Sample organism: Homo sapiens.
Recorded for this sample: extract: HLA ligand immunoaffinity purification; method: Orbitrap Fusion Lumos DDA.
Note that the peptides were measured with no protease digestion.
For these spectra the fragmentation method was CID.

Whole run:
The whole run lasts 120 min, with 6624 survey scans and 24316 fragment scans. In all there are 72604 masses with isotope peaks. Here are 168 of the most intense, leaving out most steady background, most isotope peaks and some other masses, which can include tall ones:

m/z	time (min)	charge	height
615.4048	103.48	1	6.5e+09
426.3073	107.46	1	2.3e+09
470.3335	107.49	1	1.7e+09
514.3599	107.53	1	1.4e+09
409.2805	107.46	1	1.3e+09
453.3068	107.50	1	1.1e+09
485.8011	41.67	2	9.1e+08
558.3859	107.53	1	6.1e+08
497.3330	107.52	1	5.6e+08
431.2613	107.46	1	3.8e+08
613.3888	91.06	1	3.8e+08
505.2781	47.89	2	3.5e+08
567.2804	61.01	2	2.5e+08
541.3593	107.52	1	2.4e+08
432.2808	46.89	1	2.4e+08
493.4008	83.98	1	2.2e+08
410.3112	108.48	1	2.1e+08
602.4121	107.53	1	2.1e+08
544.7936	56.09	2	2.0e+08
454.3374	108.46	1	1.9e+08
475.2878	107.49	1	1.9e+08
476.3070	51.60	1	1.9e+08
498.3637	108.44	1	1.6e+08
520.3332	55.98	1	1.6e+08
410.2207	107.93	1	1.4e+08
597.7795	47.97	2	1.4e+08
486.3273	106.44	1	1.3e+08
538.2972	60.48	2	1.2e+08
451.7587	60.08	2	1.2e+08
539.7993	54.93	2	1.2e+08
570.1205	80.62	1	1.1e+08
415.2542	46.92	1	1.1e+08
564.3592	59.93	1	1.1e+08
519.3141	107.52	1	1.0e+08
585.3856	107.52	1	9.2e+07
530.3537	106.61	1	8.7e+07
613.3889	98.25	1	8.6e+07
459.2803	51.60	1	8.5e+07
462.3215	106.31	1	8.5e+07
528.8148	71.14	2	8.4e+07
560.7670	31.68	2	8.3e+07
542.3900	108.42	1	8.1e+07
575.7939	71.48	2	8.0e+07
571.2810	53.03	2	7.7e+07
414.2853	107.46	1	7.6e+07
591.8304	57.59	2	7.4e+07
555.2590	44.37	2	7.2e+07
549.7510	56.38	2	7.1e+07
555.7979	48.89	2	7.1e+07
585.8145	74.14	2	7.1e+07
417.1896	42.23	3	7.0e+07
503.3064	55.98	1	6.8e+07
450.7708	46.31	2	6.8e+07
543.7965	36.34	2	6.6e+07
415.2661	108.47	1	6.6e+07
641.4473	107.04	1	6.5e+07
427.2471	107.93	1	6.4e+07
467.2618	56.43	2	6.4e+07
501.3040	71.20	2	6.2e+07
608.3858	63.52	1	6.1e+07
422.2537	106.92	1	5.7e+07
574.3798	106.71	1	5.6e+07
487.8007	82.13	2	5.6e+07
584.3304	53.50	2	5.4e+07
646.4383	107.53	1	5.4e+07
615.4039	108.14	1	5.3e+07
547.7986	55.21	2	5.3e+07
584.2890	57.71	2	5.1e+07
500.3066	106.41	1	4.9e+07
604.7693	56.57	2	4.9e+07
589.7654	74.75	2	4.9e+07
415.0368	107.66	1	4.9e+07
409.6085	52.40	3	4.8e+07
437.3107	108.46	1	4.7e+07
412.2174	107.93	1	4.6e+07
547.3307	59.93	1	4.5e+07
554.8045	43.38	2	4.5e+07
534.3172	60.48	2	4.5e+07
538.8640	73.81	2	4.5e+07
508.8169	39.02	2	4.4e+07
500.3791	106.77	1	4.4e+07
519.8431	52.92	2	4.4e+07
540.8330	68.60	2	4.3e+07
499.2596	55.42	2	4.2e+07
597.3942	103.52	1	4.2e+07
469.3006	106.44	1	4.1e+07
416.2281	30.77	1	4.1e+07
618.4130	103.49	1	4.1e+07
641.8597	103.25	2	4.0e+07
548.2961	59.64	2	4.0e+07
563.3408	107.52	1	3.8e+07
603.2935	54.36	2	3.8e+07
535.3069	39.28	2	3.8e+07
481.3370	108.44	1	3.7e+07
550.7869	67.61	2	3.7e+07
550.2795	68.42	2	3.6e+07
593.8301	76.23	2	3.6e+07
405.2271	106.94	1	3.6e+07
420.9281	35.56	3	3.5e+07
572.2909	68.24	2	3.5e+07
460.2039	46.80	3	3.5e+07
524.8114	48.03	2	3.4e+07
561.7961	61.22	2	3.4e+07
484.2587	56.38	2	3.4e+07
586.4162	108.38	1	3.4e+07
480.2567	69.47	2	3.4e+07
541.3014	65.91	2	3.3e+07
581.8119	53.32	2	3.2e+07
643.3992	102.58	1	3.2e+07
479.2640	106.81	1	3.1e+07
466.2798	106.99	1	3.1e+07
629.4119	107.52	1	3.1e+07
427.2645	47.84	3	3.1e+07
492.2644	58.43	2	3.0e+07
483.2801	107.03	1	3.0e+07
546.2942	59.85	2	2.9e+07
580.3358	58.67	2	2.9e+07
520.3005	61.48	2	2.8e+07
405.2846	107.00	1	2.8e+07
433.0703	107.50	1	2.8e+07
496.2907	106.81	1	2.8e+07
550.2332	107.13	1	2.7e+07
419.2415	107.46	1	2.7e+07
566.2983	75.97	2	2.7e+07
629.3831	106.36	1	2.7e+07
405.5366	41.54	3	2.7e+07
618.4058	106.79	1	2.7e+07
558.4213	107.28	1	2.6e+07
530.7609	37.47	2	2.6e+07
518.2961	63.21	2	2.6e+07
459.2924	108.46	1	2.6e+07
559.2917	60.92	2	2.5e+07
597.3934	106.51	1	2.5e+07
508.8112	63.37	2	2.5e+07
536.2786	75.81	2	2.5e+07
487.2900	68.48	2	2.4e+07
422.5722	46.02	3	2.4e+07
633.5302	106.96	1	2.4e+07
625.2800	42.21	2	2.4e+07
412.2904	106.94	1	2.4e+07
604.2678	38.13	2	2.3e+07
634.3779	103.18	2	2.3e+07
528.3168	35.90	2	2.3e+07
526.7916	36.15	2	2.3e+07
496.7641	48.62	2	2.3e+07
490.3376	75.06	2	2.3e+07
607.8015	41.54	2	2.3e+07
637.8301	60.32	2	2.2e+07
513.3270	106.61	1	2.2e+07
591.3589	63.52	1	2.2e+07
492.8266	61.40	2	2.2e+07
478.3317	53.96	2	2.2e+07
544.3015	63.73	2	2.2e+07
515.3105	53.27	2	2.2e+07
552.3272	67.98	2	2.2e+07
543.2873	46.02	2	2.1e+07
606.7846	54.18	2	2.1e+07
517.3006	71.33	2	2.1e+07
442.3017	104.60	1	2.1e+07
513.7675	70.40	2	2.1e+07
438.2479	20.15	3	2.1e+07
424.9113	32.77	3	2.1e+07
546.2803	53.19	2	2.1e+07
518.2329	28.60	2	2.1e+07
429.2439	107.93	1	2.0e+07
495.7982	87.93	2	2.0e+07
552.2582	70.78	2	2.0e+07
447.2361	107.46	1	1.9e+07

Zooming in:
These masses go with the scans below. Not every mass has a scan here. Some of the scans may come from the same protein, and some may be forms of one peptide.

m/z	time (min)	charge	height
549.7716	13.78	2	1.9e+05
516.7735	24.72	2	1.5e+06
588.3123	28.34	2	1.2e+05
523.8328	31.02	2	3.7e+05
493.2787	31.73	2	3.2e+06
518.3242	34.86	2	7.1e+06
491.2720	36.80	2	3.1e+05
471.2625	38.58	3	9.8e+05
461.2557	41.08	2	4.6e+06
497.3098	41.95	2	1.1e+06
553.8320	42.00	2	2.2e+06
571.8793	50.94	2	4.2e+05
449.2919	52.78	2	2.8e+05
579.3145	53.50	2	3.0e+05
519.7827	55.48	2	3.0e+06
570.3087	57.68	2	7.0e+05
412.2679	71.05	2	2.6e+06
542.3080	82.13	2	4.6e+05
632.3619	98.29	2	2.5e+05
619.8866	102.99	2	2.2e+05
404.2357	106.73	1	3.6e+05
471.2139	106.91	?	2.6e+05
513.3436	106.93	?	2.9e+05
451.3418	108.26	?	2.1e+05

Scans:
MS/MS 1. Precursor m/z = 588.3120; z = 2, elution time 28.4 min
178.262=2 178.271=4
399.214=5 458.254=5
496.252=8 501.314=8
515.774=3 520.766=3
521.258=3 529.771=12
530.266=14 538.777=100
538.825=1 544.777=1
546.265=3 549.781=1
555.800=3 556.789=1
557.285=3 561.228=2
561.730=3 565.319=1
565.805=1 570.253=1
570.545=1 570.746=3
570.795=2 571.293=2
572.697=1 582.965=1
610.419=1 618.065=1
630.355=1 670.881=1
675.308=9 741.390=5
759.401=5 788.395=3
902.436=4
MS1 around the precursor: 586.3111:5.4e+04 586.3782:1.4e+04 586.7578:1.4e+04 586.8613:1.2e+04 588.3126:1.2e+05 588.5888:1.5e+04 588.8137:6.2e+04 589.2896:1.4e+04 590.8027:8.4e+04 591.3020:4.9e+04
Fragment annotation:
y4: 501.314
y5: 630.355
y6: 759.401
y7++: 458.254
b4: 546.265
b5: 675.308
b6: 788.395
b7: 902.436
b8++: 529.771
y6-H2O: 741.390
b3-H2O: 399.214
b8-H2O++: 520.766
b8-NH3++: 521.258
Plausible peptides:
1. YPREEINRV | almost certain, 99%

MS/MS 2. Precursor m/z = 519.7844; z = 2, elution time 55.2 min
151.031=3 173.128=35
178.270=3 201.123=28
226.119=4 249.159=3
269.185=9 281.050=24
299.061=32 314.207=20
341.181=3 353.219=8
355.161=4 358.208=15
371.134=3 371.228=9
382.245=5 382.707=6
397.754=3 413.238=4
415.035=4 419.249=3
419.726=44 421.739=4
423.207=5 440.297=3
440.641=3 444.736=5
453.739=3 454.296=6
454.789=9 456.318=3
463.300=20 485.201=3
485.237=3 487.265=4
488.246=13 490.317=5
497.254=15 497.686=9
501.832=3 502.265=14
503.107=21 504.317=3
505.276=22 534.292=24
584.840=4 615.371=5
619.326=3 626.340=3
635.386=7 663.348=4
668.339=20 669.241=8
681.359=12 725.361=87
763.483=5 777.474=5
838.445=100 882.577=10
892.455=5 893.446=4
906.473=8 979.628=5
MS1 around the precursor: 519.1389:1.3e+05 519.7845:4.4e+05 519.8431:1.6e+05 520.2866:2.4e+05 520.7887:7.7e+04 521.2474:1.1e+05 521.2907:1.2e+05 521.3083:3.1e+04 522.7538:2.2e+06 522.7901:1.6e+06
Fragment annotation:
y3: 358.208
y4: 505.276
y5: 668.339
y6: 725.361
y7: 838.445
y7++: 419.726
b2: 201.123
b3: 314.207
b4: 371.228
b5: 534.292
b6: 681.359
b8: 892.455
y3-NH3: 341.181
y4-H2O: 487.265
y4-NH3: 488.246
b4-H2O: 353.219
b6-H2O: 663.348
a2: 173.128
Plausible peptides:
1. SLLGYFPNK | almost certain, 99%
Probably mixed in: KFM[Oxidation]PVSSLI, 2+, precursor 519.29. Ions: y4 419.249, b3 423.207, y6 615.371, b5 619.326, b8 906.473

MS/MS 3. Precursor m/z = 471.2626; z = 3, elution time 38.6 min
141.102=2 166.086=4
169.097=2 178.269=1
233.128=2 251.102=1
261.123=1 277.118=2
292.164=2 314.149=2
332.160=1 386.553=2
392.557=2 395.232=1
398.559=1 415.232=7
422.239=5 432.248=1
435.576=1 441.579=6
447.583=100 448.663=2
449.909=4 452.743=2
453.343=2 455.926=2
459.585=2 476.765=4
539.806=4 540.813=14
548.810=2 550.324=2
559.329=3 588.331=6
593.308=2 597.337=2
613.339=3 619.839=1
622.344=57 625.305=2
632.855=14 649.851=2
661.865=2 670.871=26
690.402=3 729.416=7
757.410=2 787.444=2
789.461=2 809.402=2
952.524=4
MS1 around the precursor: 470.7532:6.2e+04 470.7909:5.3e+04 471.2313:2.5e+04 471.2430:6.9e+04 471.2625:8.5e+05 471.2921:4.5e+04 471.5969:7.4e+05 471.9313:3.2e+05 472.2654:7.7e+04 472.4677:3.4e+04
Fragment annotation:
y1: 166.086
y6: 789.461
y6++: 395.232
y7: 952.524
y7++: 476.765
y8++: 540.813
y9++: 622.344
y9+++: 415.232
y10++: 670.871
y10+++: 447.583
b2: 169.097
b3: 332.160
b9++: 559.329
y2-H2O: 277.118
y9-H2O++: 613.339
y10-H2O++: 661.865
b3-H2O: 314.149
b9-H2O++: 550.324
a2: 141.102
Plausible peptides:
1. APYKYPRKIEF | almost certain, 99%

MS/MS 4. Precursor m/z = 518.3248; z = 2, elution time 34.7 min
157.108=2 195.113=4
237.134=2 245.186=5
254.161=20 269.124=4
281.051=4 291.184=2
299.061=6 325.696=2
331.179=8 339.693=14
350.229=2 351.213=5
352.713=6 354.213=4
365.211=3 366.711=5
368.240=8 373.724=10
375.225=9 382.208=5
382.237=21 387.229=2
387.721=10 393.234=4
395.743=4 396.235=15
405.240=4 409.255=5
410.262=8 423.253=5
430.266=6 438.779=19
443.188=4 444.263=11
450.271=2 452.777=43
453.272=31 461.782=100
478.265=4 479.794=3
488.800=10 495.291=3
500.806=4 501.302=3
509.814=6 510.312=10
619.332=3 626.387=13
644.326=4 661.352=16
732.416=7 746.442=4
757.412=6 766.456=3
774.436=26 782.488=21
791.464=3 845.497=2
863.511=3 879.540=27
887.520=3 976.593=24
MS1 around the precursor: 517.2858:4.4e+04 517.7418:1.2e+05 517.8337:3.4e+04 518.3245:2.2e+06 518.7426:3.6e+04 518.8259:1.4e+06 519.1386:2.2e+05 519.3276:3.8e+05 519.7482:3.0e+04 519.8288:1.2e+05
Fragment annotation:
y2: 245.186
y6: 626.387
y7: 782.488
y8: 879.540
b2: 254.161
b3: 410.262
b6++: 339.693
b7: 791.464
b7++: 396.235
b8++: 452.777
b2-NH3: 237.134
b3-NH3: 393.234
b6-NH3: 661.352
b6-NH3++: 331.179
b7-NH3: 774.436
b7-H2O++: 387.229
b7-NH3++: 387.721
b8-NH3: 887.520
b8-NH3++: 444.263
parent-NH3++: 509.814
int(PGN): 269.124
int(PRP): 351.213
int(PGNI): 382.208
int(PGNIL): 495.291
Plausible peptides:
1. RPRPGNILL | almost certain, 99%

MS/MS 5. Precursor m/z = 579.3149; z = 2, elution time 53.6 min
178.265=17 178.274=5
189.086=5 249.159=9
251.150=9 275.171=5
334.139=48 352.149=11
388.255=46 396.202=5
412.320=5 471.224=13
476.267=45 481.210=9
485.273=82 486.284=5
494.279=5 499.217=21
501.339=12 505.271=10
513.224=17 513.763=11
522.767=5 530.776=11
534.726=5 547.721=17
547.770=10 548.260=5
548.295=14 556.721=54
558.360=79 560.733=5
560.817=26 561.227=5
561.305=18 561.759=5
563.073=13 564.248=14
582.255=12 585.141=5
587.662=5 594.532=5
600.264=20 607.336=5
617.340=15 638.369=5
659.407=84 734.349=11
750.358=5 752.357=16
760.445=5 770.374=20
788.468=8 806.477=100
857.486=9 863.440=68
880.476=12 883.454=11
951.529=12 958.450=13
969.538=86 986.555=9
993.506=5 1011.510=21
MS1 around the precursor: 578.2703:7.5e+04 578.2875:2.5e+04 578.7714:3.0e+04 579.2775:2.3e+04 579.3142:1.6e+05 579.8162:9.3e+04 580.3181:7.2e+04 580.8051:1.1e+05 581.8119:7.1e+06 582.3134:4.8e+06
Fragment annotation:
y2: 275.171
y3: 388.255
y4: 501.339
y5: 558.360
y6: 659.407
y7: 806.477
y8: 969.538
y8++: 485.273
b2: 189.086
b3: 352.149
b4: 499.217
b5: 600.264
b7: 770.374
b8: 883.454
b9: 1011.510
y7-H2O: 788.468
y8-H2O: 951.529
y8-H2O++: 476.267
b3-H2O: 334.139
b4-H2O: 481.210
b5-H2O: 582.255
b7-H2O: 752.357
b9-H2O: 993.506
a4: 471.224
Plausible peptides:
1. STYFTGILQK | almost certain, 99%

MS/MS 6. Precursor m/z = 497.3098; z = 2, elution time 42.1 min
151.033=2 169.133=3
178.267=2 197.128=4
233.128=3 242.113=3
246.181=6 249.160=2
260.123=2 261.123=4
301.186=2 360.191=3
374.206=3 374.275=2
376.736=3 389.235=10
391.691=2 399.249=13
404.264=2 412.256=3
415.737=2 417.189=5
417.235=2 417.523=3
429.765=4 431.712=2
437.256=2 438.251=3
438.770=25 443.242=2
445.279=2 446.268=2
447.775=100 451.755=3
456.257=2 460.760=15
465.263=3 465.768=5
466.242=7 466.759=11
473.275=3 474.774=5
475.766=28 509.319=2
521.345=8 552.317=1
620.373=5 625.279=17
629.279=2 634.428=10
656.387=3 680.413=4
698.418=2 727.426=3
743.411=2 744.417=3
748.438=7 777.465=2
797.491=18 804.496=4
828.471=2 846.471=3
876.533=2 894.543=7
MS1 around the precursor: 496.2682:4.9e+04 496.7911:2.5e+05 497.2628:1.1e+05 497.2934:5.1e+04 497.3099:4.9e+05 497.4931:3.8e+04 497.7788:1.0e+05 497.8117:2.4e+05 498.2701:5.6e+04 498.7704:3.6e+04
Fragment annotation:
y2: 246.181
y3: 374.275
y4: 521.345
y5: 634.428
y6: 797.491
y6++: 399.249
y7: 894.543
y7++: 447.775
b2: 197.128
b3: 360.191
b4: 473.275
b6: 748.438
b7: 876.533
b7++: 438.770
b7-H2O++: 429.765
a2: 169.133
a4: 445.279
int(PY-CO): 233.128
int(PY): 261.123
int(PYL): 374.206
int(FKK): 404.264
int(YLFK): 552.317
int(PYLFKK): 777.465
Plausible peptides:
1. VPYLFKKV | almost certain, 99%

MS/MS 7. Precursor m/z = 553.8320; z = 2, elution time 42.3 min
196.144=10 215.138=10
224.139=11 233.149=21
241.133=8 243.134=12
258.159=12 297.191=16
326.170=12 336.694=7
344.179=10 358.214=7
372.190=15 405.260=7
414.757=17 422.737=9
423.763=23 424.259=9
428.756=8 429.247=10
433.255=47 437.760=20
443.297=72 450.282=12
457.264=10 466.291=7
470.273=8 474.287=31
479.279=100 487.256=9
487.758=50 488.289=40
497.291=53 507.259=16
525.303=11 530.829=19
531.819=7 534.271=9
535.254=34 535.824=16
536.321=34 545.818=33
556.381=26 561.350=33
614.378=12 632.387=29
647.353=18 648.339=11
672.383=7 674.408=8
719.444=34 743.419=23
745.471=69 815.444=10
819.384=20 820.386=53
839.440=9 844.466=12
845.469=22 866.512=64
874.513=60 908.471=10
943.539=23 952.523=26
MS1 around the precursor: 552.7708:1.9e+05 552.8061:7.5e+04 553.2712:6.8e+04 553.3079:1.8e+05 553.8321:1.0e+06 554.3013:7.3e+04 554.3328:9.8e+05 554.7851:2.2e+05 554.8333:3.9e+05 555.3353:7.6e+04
Fragment annotation:
y2: 233.149
y6: 674.408
b3: 433.255
b4: 561.350
b5: 632.387
b6: 745.471
b7: 874.513
b7++: 437.760
b8++: 488.289
y2-H2O: 215.138
y3-H2O: 344.179
y4-H2O: 457.264
b5-H2O: 614.378
b7-H2O++: 428.756
b7-NH3++: 429.247
b8-H2O++: 479.279
a3: 405.260
Plausible peptides:
1. RYIKALETL | almost certain, 99%

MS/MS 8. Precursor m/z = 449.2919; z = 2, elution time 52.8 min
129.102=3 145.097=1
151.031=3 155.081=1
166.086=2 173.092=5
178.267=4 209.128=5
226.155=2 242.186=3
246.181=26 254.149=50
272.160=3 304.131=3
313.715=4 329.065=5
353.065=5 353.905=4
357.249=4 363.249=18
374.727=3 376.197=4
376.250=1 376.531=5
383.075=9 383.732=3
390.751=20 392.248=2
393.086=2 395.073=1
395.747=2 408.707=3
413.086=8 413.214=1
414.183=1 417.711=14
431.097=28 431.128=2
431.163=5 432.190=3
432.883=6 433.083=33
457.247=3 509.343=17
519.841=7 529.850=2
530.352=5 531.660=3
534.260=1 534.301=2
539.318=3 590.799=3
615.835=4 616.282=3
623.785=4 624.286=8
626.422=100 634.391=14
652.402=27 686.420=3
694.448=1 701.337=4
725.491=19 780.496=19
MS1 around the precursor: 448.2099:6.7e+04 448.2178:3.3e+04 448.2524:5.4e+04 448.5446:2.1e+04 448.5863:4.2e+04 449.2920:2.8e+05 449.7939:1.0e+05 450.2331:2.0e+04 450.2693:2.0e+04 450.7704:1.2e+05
Fragment annotation:
y2: 246.181
y6: 626.422
y6++: 313.715
y7: 725.491
y7++: 363.249
b2: 173.092
b3: 272.160
b6: 539.318
b7: 652.402
b8: 780.496
b8++: 390.751
b2-H2O: 155.081
b3-H2O: 254.149
b7-H2O: 634.391
a2: 145.097
int(LK): 242.186
int(PGLLK): 509.343
Plausible peptides:
1. ATVPGLLKV | almost certain, 99%

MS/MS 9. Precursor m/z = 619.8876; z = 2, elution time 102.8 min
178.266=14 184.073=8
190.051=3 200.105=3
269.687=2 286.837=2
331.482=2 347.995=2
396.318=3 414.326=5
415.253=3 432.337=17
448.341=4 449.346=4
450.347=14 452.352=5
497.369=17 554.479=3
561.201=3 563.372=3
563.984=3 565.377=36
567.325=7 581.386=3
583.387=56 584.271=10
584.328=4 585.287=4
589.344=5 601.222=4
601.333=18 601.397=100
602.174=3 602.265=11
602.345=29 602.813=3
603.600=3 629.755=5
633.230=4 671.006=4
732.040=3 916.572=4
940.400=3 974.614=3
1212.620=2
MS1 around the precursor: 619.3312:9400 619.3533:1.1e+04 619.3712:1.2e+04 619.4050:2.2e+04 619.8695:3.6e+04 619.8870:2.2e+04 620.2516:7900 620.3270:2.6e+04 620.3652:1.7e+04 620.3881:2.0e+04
Fragment annotation: none made
Plausible peptides: unknown

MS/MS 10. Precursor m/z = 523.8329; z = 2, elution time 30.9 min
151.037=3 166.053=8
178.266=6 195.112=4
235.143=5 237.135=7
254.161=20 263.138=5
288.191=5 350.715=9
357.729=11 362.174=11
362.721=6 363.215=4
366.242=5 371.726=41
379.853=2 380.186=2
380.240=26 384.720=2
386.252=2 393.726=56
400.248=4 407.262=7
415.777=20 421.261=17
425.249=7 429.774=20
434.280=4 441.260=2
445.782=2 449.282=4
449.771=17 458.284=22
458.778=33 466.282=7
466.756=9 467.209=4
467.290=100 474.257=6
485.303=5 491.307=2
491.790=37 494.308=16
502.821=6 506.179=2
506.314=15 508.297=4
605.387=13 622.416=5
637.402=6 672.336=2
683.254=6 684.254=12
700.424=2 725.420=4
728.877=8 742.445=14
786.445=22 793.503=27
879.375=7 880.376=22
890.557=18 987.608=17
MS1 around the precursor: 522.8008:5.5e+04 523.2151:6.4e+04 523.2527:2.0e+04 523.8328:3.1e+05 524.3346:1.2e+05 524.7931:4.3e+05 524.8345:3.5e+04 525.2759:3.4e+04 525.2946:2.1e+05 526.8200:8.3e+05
Fragment annotation:
y3: 288.191
y4: 425.249
y6: 637.402
y7: 793.503
y8: 890.557
y8++: 445.782
b2: 254.161
b5: 622.416
b6++: 380.240
b7++: 429.774
b8++: 458.284
b2-NH3: 237.135
b4-NH3: 506.314
b5-NH3: 605.387
b6-NH3: 742.445
b6-NH3++: 371.726
b7-NH3++: 421.261
b8-H2O++: 449.282
b8-NH3++: 449.771
Plausible peptides:
1. RPRIVHVGL | almost certain, 99%

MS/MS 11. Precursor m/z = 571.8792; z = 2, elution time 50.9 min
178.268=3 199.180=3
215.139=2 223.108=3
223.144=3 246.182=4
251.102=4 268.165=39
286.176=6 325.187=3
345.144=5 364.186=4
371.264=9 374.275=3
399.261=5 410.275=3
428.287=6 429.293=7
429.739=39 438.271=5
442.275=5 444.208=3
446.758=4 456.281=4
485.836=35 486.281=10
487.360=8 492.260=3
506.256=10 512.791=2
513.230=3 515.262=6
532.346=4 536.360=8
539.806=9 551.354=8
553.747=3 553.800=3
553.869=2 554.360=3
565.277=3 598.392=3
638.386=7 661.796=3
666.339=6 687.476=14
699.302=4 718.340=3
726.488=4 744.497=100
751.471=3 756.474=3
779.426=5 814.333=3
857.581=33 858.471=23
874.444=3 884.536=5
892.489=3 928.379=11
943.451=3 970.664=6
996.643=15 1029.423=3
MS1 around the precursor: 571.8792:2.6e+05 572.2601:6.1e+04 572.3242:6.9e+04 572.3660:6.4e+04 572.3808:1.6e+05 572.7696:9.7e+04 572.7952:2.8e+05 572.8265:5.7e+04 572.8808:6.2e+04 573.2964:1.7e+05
Fragment annotation:
y2: 246.182
y3: 374.275
y4: 487.360
y6: 687.476
y7: 744.497
y8: 857.581
y8++: 429.293
y9: 970.664
y9++: 485.836
y10++: 536.360
b3: 286.176
b4: 399.261
b5: 456.281
b10: 996.643
y7-H2O: 726.488
b3-H2O: 268.165
b5-H2O: 438.271
b6-H2O: 551.354
b7-H2O: 638.386
b8-H2O: 751.471
a4: 371.264
a5: 428.287
int(TL): 215.139
Plausible peptides:
1. ATLIGLSIKVK | almost certain, 99%

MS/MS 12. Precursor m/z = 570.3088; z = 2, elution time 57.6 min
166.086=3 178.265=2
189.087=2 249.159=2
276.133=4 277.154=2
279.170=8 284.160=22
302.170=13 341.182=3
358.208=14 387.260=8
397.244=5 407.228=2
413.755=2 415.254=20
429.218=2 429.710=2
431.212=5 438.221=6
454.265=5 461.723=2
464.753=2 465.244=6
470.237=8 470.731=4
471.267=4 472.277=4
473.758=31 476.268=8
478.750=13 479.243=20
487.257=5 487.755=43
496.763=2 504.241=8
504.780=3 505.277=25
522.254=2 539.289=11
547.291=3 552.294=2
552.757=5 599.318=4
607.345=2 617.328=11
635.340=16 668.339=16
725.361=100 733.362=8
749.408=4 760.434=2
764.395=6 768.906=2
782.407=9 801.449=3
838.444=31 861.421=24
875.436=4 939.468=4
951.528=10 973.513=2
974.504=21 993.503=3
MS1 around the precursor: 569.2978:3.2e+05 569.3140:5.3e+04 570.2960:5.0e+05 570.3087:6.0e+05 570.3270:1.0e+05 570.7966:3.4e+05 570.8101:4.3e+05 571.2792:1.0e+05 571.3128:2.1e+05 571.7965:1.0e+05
Against scan 2, the neutral mass is about 101.05 Da heavier. Shared peaks include that scan's y3, y4, y5, y6 and y7. Moved by the same mass: that scan's b2 to 302.170 (b3 here), b3 to 415.254 (b4 here), b4 to 472.277 (b5 here), b5 to 635.340 (b6 here), b6 to 782.407 (b7 here).
Fragment annotation:
y3: 358.208
y4: 505.277
y5: 668.339
y6: 725.361
y7: 838.444
y8: 951.528
y8++: 476.268
b2: 189.087
b3: 302.170
b4: 415.254
b5: 472.277
b6: 635.340
b7: 782.407
b9: 993.503
y3-NH3: 341.182
b3-H2O: 284.160
b4-H2O: 397.244
b5-H2O: 454.265
b6-H2O: 617.328
b7-H2O: 764.395
a4: 387.260
a6: 607.345
Plausible peptides:
1. TSLLGYFPNK | almost certain, 99%

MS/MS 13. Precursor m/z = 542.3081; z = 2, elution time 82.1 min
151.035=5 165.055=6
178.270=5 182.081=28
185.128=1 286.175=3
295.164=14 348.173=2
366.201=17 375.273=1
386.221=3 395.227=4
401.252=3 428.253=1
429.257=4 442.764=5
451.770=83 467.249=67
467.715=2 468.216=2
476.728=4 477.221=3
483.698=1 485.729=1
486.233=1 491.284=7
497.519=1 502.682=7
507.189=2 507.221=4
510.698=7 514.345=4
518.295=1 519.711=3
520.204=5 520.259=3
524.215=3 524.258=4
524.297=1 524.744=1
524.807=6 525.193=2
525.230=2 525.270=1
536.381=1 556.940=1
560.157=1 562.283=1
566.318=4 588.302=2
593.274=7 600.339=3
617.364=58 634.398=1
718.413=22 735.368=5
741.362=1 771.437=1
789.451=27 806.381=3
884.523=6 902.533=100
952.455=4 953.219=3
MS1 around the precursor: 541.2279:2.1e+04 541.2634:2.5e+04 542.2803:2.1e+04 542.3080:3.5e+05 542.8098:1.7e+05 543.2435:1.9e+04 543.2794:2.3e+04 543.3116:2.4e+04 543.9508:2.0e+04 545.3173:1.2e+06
Fragment annotation:
y1: 182.081
y2: 295.164
y3: 366.201
y4: 467.249
y5: 566.318
b4: 518.295
b5: 617.364
b6: 718.413
b7: 789.451
b8: 902.533
b5-NH3: 600.339
b7-H2O: 771.437
b8-H2O: 884.523
int(AL): 185.128
int(TAL): 286.175
Plausible peptides:
1. QYLLVTALY | almost certain, 99%

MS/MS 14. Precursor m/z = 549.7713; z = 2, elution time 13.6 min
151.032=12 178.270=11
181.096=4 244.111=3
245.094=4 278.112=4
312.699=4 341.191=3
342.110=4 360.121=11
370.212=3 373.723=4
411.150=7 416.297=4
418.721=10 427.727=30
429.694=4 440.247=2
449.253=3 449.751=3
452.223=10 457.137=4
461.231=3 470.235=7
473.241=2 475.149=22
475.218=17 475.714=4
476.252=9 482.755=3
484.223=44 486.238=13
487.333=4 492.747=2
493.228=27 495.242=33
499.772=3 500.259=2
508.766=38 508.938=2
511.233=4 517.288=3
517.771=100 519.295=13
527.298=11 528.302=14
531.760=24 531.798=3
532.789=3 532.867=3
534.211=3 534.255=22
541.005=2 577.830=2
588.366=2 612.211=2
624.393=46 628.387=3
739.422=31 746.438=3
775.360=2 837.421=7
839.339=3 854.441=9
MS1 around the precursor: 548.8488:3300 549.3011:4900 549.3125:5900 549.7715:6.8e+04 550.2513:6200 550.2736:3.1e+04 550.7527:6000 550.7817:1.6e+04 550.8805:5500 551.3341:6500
Fragment annotation:
y3: 416.297
y4: 487.333
y5: 624.393
y5++: 312.699
y6: 739.422
y6++: 370.212
y7: 854.441
y7++: 427.727
y8++: 476.252
b2: 245.094
b3: 360.121
b4: 475.149
b5: 612.211
b7: 839.339
b8++: 484.223
y7-NH3: 837.421
y7-H2O++: 418.721
b2-CH4SO: 181.096
b3-H2O: 342.110
b4-CH4SO: 411.150
b4-H2O: 457.137
b8-H2O++: 475.218
b8-NH3++: 475.714
parent-CH4SO++: 517.771
Plausible peptides:
1. M[Oxidation]PDDHARKI | almost certain, 99%

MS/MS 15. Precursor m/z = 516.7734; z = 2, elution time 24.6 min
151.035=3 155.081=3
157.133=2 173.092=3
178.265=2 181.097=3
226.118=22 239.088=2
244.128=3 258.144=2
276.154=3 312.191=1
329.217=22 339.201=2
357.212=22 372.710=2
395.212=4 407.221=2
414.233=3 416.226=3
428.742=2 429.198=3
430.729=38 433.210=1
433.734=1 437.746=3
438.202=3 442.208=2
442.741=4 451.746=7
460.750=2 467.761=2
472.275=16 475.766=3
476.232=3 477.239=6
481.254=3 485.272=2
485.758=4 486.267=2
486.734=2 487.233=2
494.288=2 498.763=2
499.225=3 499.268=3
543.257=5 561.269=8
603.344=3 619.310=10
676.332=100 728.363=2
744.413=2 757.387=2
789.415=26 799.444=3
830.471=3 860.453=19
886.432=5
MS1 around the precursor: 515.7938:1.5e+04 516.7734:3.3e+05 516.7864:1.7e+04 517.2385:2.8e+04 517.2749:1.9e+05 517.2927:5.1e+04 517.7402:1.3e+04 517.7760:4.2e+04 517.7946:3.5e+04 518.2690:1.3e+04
Fragment annotation:
y2: 276.154
y4: 472.275
y5: 619.310
y6: 676.332
y7: 789.415
y7++: 395.212
y8: 860.453
y8++: 430.729
y9++: 481.254
b2: 173.092
b3: 244.128
b4: 357.212
b5: 414.233
b6: 561.269
b8: 757.387
b9: 886.432
y2-H2O: 258.144
b2-H2O: 155.081
b3-H2O: 226.118
b4-H2O: 339.201
b6-H2O: 543.257
a4: 329.217
Plausible peptides:
1. ATAIGM[Oxidation]PVEK | almost certain, 99%

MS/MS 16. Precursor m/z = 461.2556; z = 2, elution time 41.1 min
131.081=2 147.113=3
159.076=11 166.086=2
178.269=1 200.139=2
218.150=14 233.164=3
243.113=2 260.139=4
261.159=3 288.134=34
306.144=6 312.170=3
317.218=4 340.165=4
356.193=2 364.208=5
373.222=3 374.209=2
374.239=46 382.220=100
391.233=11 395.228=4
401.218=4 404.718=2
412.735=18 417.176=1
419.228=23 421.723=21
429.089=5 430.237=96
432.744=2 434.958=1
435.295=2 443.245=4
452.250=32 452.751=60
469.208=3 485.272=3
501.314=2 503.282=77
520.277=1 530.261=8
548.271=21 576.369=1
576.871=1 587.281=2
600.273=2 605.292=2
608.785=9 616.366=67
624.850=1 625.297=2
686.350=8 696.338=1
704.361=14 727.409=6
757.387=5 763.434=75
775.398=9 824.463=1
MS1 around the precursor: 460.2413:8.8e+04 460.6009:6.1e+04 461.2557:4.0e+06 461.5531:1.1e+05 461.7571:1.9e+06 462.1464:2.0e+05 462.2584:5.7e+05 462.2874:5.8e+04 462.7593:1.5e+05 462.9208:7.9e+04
Fragment annotation:
y1: 147.113
y2: 218.150
y3: 317.218
y4: 374.239
y5: 503.282
y6: 616.366
y7: 763.434
y7++: 382.220
y8++: 432.744
b2: 159.076
b3: 306.144
b4: 419.228
b5: 548.271
b6: 605.292
b7: 704.361
b8: 775.398
y2-H2O: 200.139
y5-H2O: 485.272
b3-H2O: 288.134
b4-H2O: 401.218
b5-H2O: 530.261
b6-H2O: 587.281
b7-H2O: 686.350
b8-H2O: 757.387
a2: 131.081
a4: 391.233
a5: 520.277
parent-H2O++: 452.250
int(FL-CO): 233.164
int(FL): 261.159
Plausible peptides:
1. GTFLEGVAK | almost certain, 99%

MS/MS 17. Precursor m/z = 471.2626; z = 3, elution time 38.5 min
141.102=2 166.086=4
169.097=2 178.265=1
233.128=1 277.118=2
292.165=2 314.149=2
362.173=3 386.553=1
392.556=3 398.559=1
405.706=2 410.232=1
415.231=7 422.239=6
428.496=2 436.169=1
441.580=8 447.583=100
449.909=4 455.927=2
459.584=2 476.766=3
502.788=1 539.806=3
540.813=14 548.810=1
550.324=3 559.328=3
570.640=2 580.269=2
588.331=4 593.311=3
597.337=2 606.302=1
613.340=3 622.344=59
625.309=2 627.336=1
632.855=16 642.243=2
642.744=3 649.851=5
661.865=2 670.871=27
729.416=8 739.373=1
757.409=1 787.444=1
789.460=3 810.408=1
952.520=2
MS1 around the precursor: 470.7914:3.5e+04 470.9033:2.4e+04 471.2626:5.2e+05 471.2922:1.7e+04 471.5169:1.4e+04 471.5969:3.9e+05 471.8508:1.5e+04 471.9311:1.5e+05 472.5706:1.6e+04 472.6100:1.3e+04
Same precursor as scan 3 and at about the same time. Shared peaks include scan 3's y6, y7, y7++, y8++, y9++, y9+++, y10++ and y10+++.
Fragment annotation:
y1: 166.086
y6: 789.460
y7: 952.520
y7++: 476.766
y8++: 540.813
y9++: 622.344
y9+++: 415.231
y10++: 670.871
y10+++: 447.583
b2: 169.097
b8++: 502.788
b9++: 559.328
y2-H2O: 277.118
y9-H2O++: 613.340
y10-H2O++: 661.865
b3-H2O: 314.149
b9-H2O++: 550.324
a2: 141.102
Plausible peptides:
1. APYKYPRKIEF | almost certain, 99%

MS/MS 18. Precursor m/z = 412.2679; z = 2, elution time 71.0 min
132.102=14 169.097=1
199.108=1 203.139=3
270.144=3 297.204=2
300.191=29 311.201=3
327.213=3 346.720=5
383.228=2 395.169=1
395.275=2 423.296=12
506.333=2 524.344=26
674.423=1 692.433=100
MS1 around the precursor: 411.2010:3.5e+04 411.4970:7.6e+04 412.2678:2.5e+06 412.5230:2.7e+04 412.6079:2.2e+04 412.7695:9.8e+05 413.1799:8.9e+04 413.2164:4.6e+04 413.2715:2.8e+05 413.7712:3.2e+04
Fragment annotation:
y1: 132.102
y2: 203.139
y3: 300.191
b4: 423.296
b5: 524.344
b7: 692.433
y4-H2O: 383.228
b5-H2O: 506.333
b7-H2O: 674.423
int(PA): 169.097
int(TP): 199.108
int(TPA): 270.144
Plausible peptides:
1. LPIVTPAL | highly likely, 95%

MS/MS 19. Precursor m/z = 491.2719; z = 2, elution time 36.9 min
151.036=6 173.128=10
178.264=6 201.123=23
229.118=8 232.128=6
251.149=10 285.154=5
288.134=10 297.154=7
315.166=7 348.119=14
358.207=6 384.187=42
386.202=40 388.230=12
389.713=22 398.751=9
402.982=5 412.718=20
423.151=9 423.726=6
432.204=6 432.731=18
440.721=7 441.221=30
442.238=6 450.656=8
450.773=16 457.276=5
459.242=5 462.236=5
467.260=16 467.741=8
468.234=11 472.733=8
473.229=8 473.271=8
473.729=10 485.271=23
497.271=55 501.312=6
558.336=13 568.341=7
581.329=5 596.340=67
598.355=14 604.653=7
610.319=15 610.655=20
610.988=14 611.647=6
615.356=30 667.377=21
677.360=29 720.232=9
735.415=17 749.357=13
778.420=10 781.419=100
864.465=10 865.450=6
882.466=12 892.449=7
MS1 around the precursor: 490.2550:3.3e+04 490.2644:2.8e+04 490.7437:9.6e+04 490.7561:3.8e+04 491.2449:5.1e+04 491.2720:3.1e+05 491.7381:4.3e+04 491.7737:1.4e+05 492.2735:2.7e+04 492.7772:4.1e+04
Fragment annotation:
y3: 384.187
y4: 497.271
y5: 596.340
y6: 667.377
y7: 781.419
y8: 882.466
b2: 201.123
b3: 315.166
b4: 386.202
b5: 485.271
b6: 598.355
b7: 735.415
b8++: 432.731
y2-H2O: 229.118
b3-H2O: 297.154
b5-H2O: 467.260
b6-NH3: 581.329
b8-H2O++: 423.726
a2: 173.128
a4: 358.207
a5: 457.276
int(LH): 251.149
int(NAV): 285.154
Plausible peptides:
1. VTNAVLHEV | almost certain, 99%
Probably mixed in: DSYGGLRNV, 2+, precursor 490.74. Ions: y2 232.128, y3 388.230, b4 423.151, y4 501.312, y5 558.336, y6 615.356, b7 749.357, y7 778.420, y8 865.450

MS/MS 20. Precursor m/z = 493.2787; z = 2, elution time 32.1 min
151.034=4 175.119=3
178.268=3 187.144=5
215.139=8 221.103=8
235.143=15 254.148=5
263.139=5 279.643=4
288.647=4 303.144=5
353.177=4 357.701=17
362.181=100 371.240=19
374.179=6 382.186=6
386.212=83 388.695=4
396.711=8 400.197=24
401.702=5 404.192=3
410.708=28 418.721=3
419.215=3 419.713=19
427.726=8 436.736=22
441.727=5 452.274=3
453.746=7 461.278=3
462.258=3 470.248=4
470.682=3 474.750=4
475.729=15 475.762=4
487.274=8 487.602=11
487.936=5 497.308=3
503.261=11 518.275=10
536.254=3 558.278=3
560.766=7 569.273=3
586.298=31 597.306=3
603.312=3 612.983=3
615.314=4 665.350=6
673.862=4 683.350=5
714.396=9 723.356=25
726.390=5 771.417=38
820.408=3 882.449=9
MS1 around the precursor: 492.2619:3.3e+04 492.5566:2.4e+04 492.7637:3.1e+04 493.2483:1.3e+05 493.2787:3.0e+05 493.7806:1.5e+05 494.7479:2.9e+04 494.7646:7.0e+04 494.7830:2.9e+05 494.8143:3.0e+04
Fragment annotation:
y1: 175.119
y3: 371.240
y4: 518.275
y6: 714.396
y6++: 357.701
y7: 771.417
y7++: 386.212
y8++: 436.736
b2: 215.139
b6: 615.314
y8-H2O++: 427.726
b3-H2O: 254.148
b6-H2O: 597.306
a2: 187.144
parent-CH4SO++: 461.278
Plausible peptides:
1. LTGPVM[Oxidation]PVR | almost certain, 99%

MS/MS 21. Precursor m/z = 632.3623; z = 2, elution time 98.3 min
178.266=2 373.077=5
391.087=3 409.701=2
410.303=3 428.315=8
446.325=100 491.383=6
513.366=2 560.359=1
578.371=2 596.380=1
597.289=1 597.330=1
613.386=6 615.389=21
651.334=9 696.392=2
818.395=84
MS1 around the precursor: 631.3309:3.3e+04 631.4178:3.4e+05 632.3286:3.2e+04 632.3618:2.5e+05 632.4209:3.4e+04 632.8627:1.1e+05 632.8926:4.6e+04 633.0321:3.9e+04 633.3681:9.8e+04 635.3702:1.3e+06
Fragment annotation: none made
Plausible peptides: not identified

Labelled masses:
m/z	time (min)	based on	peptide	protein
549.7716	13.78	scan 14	M[Oxidation]PDDHARKI	TTC17
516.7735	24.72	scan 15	ATAIGM[Oxidation]PVEK	MFSD10
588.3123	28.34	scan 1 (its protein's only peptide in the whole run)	YPREEINRV	SLFN5 (rests on one peptide)
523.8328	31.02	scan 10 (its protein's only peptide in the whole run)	RPRIVHVGL	UPB1 (rests on one peptide)
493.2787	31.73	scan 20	LTGPVM[Oxidation]PVR	RPL13
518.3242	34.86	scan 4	RPRPGNILL	TRPC4AP
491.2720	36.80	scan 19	VTNAVLHEV	FTO
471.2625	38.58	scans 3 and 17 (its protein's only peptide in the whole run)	APYKYPRKIEF	ACSM2A (or a close relative) (rests on one peptide)
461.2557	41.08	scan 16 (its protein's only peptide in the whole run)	GTFLEGVAK	NDUFA11 (rests on one peptide)
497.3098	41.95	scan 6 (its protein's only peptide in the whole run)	VPYLFKKV	L3MBTL2 (rests on one peptide)
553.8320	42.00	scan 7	RYIKALETL	RAD50
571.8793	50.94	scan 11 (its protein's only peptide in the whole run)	ATLIGLSIKVK	CIAO2B (rests on one peptide)
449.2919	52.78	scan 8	ATVPGLLKV	MYADM
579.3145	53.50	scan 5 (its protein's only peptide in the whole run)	STYFTGILQK	RTN1 (rests on one peptide)
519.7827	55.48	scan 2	SLLGYFPNK	RAD50
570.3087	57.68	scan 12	TSLLGYFPNK	RAD50
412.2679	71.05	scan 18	LPIVTPAL	KPNA2
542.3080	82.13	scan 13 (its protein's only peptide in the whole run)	QYLLVTALY	SPTSSA (rests on one peptide)
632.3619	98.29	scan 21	not assigned	-
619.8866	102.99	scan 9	not assigned	-
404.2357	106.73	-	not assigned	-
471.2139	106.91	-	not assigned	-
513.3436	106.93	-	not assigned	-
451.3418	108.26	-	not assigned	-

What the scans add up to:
- Scans 2, 7 and 12: 3 peptides of DNA repair protein RAD50 (RAD50, Q92878). These scans cover residues 184-192 and 564-573 of its 1312 residues.